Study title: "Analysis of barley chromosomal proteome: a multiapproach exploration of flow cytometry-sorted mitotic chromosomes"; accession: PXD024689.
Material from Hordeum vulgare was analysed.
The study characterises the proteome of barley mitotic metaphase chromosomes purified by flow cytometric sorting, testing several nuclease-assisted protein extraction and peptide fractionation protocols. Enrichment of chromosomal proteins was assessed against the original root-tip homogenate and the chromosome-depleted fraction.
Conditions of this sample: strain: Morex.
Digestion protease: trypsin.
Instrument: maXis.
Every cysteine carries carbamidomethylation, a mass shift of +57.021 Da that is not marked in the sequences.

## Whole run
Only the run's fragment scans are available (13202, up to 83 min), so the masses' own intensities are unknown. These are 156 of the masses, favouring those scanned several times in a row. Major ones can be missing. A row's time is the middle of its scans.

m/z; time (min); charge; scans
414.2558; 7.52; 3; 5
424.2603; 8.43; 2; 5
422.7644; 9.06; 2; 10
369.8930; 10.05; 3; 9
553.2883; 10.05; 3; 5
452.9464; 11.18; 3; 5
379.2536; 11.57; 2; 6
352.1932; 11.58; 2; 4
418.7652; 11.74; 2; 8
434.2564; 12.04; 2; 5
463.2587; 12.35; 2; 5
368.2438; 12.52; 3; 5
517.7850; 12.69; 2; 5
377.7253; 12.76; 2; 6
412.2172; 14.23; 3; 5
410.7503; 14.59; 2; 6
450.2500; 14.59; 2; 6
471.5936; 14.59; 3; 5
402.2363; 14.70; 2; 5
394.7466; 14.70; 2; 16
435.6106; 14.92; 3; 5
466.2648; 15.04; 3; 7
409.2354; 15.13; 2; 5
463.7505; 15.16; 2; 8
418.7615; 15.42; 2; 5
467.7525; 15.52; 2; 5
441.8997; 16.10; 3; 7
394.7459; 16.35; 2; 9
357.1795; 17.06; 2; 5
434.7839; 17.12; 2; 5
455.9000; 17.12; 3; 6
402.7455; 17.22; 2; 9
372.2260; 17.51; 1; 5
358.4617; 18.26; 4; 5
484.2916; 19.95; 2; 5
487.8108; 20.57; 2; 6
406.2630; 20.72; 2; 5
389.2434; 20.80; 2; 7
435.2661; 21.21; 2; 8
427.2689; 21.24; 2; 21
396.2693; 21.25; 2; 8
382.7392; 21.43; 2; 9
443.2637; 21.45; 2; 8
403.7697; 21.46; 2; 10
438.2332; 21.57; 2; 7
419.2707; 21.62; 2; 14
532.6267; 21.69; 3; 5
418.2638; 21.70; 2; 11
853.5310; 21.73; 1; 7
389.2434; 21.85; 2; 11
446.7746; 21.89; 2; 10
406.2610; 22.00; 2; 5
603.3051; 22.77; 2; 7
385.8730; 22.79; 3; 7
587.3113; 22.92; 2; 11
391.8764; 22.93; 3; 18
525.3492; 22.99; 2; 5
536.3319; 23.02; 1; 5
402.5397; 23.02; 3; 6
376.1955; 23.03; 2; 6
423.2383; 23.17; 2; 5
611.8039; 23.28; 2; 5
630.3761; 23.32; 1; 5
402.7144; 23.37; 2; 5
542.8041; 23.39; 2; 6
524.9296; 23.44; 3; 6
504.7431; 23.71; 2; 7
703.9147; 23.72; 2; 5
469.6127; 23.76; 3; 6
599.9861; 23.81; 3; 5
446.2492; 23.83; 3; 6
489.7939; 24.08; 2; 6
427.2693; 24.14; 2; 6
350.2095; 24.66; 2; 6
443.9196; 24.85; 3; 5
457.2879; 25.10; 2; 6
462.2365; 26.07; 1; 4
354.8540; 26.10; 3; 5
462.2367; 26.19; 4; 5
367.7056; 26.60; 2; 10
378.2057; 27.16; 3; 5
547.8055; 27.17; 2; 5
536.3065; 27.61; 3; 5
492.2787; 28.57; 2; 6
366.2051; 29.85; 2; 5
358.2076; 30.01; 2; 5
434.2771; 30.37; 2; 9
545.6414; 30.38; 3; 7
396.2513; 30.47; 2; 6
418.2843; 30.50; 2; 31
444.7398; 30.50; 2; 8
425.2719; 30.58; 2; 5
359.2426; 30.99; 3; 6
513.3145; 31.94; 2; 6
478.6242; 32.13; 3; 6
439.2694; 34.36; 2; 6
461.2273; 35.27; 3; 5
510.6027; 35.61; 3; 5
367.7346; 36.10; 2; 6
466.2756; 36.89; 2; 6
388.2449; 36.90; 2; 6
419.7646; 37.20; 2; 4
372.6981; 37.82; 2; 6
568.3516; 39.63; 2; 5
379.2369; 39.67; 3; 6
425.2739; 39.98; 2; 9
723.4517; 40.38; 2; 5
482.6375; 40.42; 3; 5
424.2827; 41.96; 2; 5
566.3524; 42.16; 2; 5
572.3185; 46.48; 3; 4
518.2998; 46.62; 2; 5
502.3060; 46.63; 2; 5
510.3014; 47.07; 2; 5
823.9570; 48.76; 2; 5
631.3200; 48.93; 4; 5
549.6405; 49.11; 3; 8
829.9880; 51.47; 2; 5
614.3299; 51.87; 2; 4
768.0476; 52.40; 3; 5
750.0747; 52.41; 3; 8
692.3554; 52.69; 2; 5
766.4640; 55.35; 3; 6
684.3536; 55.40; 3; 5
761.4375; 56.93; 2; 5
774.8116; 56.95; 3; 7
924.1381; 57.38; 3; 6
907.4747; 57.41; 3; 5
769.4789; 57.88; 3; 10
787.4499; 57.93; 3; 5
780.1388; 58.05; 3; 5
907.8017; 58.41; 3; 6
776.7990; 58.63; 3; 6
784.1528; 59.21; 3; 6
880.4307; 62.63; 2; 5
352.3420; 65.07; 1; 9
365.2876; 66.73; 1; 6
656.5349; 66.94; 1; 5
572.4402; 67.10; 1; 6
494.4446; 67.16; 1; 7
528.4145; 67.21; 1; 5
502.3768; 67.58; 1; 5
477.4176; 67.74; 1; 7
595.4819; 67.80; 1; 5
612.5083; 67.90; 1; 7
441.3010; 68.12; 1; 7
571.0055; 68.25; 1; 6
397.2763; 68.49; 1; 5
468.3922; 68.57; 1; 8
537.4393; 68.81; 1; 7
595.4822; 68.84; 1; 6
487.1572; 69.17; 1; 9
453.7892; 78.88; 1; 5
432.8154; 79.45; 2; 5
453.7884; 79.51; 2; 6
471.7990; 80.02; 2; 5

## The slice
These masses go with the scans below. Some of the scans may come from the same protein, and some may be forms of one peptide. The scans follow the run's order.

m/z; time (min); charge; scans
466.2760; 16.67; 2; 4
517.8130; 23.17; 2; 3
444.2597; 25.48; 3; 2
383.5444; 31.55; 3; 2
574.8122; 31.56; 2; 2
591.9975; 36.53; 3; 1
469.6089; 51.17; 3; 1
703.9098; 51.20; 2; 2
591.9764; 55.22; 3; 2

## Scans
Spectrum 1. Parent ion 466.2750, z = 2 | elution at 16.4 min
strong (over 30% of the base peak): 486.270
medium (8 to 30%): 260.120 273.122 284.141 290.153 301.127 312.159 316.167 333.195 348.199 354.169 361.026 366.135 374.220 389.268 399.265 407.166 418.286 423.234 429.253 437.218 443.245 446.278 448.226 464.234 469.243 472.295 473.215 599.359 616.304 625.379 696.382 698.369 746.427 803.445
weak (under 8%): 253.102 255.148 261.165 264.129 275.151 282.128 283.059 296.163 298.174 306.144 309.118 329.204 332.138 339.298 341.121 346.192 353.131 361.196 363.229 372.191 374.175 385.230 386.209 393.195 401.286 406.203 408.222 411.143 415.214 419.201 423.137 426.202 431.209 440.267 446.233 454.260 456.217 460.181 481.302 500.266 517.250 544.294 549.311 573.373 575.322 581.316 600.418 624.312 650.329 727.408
Ions assigned: 290.153 y2 +DR, 486.270 y4 +PV, 599.359 y5 +I, 746.427 y6 +F, 803.445 y7 +G, 333.195 b3 +KGF, 446.278 b4 +I, 273.122 y2-NH3, 372.191 y3-NH3, 469.243 y4-NH3, 316.167 b3-NH3, 429.253 b4-NH3, 625.379 b6-NH3, 418.286 a4, 312.159 internal PVD
Sequences that fit: {"KGFIPVDR": "95%"}

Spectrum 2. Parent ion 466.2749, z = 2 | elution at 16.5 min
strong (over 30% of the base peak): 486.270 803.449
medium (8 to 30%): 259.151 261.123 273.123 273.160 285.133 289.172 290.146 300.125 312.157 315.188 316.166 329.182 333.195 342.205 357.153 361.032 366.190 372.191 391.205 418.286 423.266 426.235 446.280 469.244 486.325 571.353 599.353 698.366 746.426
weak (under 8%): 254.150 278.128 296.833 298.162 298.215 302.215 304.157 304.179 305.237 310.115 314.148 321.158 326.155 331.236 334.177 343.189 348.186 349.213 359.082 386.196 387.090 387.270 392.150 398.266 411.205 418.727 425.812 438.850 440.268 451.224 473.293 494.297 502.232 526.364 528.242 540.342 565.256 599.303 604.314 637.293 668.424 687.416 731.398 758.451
Same precursor as scan 1 and at about the same time. Recurring here: scan 1's b3, b4, y2, y4, y5, y6 and y7.
Ions assigned: 290.146 y2 +DR, 486.270 y4 +PV, 599.353 y5 +I, 746.426 y6 +F, 803.449 y7 +G, 333.195 b3 +KGF, 446.280 b4 +I, 273.123 y2-NH3, 372.191 y3-NH3, 469.244 y4-NH3, 315.188 b3-H2O, 316.166 b3-NH3, 418.286 a4, 312.157 internal PVD
Sequences that fit: {"KGFIPVDR": "99%"}

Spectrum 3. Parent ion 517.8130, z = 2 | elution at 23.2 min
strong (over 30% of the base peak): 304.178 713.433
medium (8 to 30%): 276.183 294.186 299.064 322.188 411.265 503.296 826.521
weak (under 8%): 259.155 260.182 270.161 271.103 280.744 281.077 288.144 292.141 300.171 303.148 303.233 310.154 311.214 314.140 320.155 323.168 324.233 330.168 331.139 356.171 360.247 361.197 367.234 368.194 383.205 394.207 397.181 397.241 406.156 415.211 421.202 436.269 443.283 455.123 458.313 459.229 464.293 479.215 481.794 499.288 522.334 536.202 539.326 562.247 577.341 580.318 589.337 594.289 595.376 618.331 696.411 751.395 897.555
Ions assigned: 503.296 y5, 713.433 y7 +PI, 826.521 y8 +I, 897.555 y9 +A, 322.188 b3 +HAI, 696.411 y7-NH3, 304.178 b3-H2O, 411.265 internal IPIS
Sequences that fit: {"HAIPISLAGR": "90%"}

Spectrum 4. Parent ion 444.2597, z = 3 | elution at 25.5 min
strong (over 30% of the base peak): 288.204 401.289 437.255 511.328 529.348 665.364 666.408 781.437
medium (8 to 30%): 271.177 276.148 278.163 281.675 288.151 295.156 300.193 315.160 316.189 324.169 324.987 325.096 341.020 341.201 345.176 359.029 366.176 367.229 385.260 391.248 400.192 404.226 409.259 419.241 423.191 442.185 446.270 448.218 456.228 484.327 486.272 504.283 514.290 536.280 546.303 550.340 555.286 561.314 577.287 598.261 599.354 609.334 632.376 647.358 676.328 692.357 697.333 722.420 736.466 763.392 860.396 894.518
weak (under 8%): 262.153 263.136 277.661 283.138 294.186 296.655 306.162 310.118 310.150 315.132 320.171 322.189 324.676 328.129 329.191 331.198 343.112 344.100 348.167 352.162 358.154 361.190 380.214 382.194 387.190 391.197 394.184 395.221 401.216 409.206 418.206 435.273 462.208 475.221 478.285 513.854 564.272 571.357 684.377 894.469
Ions assigned: 288.204 y2 +LR, 401.289 y3 +L, 529.348 y4 +Q, 666.408 y5 +H, 781.437 y6 +D, 894.518 y7 +L, 324.169 b3 +HSV, 437.255 b4 +I, 550.340 b5 +L, 665.364 b6 +D, 271.177 y2-NH3, 419.241 b4-H2O, 647.358 b6-H2O, 409.259 a4, 300.193 internal SVI, 366.176 internal LDH
Sequences that fit: {"HSVILDHQLLR": "99%"}

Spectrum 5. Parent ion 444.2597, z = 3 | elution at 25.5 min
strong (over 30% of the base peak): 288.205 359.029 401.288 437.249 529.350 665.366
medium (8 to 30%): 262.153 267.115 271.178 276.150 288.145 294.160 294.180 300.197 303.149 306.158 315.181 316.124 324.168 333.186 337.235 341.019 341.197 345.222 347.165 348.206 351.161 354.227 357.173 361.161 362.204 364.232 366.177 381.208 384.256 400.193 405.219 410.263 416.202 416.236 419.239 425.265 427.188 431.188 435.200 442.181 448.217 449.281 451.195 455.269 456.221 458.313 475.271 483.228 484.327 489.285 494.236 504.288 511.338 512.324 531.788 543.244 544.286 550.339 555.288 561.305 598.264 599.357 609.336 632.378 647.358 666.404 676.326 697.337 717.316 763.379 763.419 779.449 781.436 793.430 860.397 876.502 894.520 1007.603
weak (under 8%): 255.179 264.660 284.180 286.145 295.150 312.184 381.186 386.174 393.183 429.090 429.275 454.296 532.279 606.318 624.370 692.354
Same precursor as scan 4 and at about the same time. Shared peaks include that scan's b5, b6, y2, y3, y4, y5, y6 and y7.
Ions assigned: 288.205 y2 +LR, 401.288 y3 +L, 529.350 y4 +Q, 666.404 y5 +H, 781.436 y6 +D, 894.520 y7 +L, 1007.603 y8 +I, 324.168 b3 +HSV, 437.249 b4 +I, 550.339 b5 +L, 665.366 b6 +D, 333.186 b6 2+, 271.178 y2-NH3, 511.338 y4-H2O, 512.324 y4-NH3, 763.419 y6-H2O, 876.502 y7-H2O, 306.158 b3-H2O, 419.239 b4-H2O, 647.358 b6-H2O, 366.177 internal LDH, 494.236 internal LDHQ
Sequences that fit: {"HSVILDHQLLR": "99%"}

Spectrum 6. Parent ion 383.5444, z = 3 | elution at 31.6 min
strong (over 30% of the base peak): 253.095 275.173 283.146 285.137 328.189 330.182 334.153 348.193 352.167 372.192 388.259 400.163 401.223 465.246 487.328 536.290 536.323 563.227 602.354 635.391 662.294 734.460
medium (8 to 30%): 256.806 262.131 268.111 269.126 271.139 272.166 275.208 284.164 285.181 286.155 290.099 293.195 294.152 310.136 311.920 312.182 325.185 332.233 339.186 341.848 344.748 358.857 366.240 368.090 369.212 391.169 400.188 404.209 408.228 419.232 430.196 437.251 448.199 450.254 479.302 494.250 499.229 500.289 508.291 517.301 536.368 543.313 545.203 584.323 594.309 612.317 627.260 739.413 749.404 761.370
Ions assigned: 275.173 y3 +AGK, 388.259 y4 +L, 487.328 y5 +V, 602.354 y6 +D, 739.413 y7 +H, 662.294 b5, 761.370 b6 +V
Sequences that fit: {"VYFHDVLAGK": "99%"}

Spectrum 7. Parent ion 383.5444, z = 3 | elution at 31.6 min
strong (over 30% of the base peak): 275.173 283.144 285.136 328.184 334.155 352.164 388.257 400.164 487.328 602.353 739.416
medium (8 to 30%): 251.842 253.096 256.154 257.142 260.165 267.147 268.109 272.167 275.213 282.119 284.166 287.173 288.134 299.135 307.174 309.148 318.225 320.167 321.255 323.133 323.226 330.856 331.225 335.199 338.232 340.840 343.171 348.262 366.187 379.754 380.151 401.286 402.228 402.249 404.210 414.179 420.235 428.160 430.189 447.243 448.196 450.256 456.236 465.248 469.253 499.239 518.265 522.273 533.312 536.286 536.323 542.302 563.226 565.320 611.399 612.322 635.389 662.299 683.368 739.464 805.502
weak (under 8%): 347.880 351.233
Same precursor as scan 6 and at about the same time. Shared peaks include that scan's b5, y3, y4, y5, y6 and y7.
Ions assigned: 275.173 y3 +AGK, 388.257 y4 +L, 487.328 y5 +V, 602.353 y6 +D, 739.416 y7 +H, 662.299 b5, 352.164 internal HDV, 400.164 internal FHD, 465.248 internal HDVL, 563.226 internal YFHD
Sequences that fit: {"VYFHDVLAGK": "99%"}

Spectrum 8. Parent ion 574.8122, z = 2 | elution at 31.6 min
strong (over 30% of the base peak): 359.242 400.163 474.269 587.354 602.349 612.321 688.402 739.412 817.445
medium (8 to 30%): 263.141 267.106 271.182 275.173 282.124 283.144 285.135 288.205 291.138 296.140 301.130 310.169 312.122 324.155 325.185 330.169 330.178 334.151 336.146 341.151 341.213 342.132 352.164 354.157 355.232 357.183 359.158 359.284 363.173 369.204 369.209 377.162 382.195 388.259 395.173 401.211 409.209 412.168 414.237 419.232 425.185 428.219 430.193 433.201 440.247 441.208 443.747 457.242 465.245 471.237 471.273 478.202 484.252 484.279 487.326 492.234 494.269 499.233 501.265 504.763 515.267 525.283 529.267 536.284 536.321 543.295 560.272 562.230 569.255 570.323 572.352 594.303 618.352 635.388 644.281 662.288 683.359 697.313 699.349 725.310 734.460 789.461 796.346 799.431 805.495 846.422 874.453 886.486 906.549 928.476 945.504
Same neutral mass as scan 6, in a different charge state and at about the same time. Shared peaks include that scan's b5, y3, y4, y5, y6 and y7.
Ions assigned: 275.173 y3 +AGK, 388.259 y4 +L, 487.326 y5 +V, 602.349 y6 +D, 739.412 y7 +H, 886.486 y8 +F, 443.747 y8 2+, 525.283 y9 2+ +Y, 263.141 b2 +VY, 662.288 b5 +FHD, 874.453 b7 +VL, 945.504 b8 +A, 529.267 b4-H2O, 644.281 b5-H2O
Sequences that fit: {"VYFHDVLAGK": "99%"}

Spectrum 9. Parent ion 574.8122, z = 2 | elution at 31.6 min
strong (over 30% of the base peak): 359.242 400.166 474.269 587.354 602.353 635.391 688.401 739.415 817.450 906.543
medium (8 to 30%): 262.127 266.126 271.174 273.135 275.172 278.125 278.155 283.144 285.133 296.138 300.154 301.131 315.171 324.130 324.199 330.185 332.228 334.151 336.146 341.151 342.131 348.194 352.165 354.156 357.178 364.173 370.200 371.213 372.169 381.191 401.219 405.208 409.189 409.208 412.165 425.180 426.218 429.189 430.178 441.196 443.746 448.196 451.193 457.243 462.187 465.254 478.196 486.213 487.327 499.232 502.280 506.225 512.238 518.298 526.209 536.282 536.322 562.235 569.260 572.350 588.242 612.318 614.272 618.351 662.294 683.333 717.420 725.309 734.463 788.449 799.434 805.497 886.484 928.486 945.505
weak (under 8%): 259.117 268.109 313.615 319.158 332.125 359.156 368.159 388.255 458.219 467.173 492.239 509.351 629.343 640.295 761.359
The same precursor as scan 8 and at about the same time. Shared peaks include that scan's b5, y3, y4, y5, y6, y7, y8 and y8 2+.
Ions assigned: 275.172 y3 +AGK, 388.255 y4 +L, 487.327 y5 +V, 602.353 y6 +D, 739.415 y7 +H, 886.484 y8 +F, 443.746 y8 2+, 662.294 b5, 761.359 b6 +V, 381.191 b6 2+
Sequences that fit: {"VYFHDVLAGK": "90%"}

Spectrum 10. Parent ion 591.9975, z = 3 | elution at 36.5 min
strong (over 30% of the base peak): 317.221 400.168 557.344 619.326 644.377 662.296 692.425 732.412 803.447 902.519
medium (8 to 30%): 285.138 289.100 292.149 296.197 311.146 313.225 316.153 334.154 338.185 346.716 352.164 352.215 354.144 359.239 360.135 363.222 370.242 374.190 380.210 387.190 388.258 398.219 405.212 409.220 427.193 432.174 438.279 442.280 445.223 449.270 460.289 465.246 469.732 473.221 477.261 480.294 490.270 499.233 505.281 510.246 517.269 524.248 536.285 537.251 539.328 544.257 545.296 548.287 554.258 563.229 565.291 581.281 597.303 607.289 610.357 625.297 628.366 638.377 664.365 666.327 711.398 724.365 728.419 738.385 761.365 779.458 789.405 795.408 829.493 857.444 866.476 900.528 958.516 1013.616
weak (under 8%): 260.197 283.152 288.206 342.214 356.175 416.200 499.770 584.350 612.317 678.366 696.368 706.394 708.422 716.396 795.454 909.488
Against scan 6, this peptide measures about 625.36 Da heavier. The peaks in common include scan 6's b5 and b6. Shifted by that mass: that scan's y3 to 900.528 (y9 here), y4 to 1013.616 (y10 here).
Ions assigned: 288.206 y2 +IR, 359.239 y3 +A, 460.289 y4 +T, 557.344 y5 +P, 644.377 y6 +S, 829.493 y8 +GK, 900.528 y9 +A, 1013.616 y10 +L, 662.296 b5, 761.365 b6 +V, 342.214 y3-NH3, 442.280 y4-H2O, 539.328 y5-H2O, 352.164 internal HDV, 465.246 internal HDVL, 499.233 internal FHDV, 563.229 internal YFHD
Sequences that fit: {"VYFHDVLAGKSPTAIR": "99%"}

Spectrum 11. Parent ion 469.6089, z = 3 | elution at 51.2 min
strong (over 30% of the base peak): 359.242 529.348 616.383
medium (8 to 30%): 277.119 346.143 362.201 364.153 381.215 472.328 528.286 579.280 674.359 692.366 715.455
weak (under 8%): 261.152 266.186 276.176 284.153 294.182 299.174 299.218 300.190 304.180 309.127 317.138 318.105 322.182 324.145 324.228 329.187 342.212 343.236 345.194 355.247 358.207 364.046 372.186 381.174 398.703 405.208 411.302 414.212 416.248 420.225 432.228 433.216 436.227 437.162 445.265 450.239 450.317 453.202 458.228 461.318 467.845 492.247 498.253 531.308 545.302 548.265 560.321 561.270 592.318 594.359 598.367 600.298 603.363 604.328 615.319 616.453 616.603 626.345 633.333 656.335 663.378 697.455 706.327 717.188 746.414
Ions assigned: 359.242 y3 +IAR, 472.328 y4 +L, 529.348 y5 +G, 616.383 y6 +S, 715.455 y7 +V, 492.247 b4, 579.280 b5 +S, 692.366 b6 +L, 342.212 y3-NH3, 598.367 y6-H2O, 345.194 b3-H2O, 561.270 b5-H2O, 674.359 b6-H2O, 277.119 internal FE, 346.143 internal FES-H2O, 364.153 internal FES
Sequences that fit: {"SKFESLVSGLIAR": "99%"}

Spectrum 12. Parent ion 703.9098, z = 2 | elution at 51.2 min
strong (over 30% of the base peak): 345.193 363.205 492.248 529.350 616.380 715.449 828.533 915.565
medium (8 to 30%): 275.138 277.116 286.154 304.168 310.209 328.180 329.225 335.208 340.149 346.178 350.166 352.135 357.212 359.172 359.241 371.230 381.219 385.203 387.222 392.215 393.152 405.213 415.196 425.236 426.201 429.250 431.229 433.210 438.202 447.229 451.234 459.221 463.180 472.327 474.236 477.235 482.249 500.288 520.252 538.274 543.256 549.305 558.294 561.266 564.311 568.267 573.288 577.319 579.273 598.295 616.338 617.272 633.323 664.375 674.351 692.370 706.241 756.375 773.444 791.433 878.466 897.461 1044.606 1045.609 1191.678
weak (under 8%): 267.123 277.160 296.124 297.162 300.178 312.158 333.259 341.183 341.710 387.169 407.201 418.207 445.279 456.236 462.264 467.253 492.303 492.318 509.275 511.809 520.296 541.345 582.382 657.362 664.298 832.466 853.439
Same neutral mass as scan 11, in a different charge state and at about the same time. Recurring here: that scan's b4, b6, y3, y4, y5, y6 and y7.
Ions assigned: 359.241 y3 +IAR, 472.327 y4 +L, 529.350 y5 +G, 616.380 y6 +S, 715.449 y7 +V, 828.533 y8 +L, 915.565 y9 +S, 1044.606 y10 +E, 1191.678 y11 +F, 363.205 b3 +SKF, 492.248 b4 +E, 692.370 b6 +SL, 791.433 b7 +V, 878.466 b8 +S, 300.178 y6-NH3 2+, 345.193 b3-H2O, 346.178 b3-NH3, 474.236 b4-H2O, 561.266 b5-H2O, 674.351 b6-H2O, 335.208 a3, 357.212 internal LVSG, 371.230 internal SGLI, 405.213 internal KFE, 477.235 internal FESL
Sequences that fit: {"SKFESLVSGLIAR": "99%"}

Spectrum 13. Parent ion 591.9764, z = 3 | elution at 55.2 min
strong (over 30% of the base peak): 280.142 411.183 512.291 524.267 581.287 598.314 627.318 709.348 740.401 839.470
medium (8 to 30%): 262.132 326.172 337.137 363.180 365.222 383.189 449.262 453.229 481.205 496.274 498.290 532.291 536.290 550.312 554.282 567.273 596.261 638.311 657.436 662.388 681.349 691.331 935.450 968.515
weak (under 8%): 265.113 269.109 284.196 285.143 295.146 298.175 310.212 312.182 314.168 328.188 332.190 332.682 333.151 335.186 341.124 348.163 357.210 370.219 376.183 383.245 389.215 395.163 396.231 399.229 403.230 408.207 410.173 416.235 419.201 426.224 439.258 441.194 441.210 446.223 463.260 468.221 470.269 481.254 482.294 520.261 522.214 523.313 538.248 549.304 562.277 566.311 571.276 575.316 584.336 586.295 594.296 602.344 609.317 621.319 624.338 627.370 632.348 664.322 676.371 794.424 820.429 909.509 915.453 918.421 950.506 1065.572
Ions assigned: 365.222 y3 +FAK, 512.291 y4 +F, 627.318 y5 +D, 740.401 y6 +L, 839.470 y7 +V, 968.515 y8 +E, 1065.572 y9 +P, 280.142 b3 +AAH, 411.183 b4 +M, 524.267 b5 +L, 581.287 b6 +G, 709.348 b7 +Q, 935.450 b9 +PE, 468.221 b9 2+, 950.506 y8-H2O, 262.132 b3-H2O, 691.331 b7-H2O, 918.421 b9-NH3, 383.189 a4, 496.274 a5, 681.349 a7, 586.295 p-NH3 3+, 269.109 internal HM, 295.146 internal FF, 326.172 internal PEV, 328.188 internal VLD, 410.173 internal DFF, 439.258 internal PEVL, 453.229 internal AHML, 554.282 internal PEVLD
Sequences that fit: {"AAHMLGQPEVLDFFAK": "99%"}

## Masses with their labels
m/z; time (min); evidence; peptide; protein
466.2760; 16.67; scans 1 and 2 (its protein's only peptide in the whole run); KGFIPVDR; Uncharacterized protein (M0XHX4) (rests on one peptide)
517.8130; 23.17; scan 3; HAIPISLAGR; RNA helicase (A0A8I6XYU1)
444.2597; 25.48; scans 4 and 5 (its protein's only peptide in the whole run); HSVILDHQLLR; Dipeptidyl peptidase IV (A0A8I6Y6N4) (rests on one peptide)
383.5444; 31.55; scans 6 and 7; VYFHDVLAGK; Dirigent protein (F2CQ16)
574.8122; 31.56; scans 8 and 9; VYFHDVLAGK; Dirigent protein (F2CQ16)
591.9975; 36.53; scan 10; VYFHDVLAGKSPTAIR; Dirigent protein (F2CQ16)
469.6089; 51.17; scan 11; SKFESLVSGLIAR; Heat shock 70 kDa protein, mitochondrial (M0WFD2)
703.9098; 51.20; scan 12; SKFESLVSGLIAR; Heat shock 70 kDa protein, mitochondrial (M0WFD2)
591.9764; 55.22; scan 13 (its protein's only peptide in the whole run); AAHMLGQPEVLDFFAK; Aldehyde dehydrogenase domain-containing protein (A0A8I6WL98) (rests on one peptide)

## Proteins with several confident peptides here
- Scans 6, 7, 8, 9 and 10: 2 peptides of Dirigent protein (LOC123446171, F2CQ16). These scans cover residues 34-49 of its 182 residues.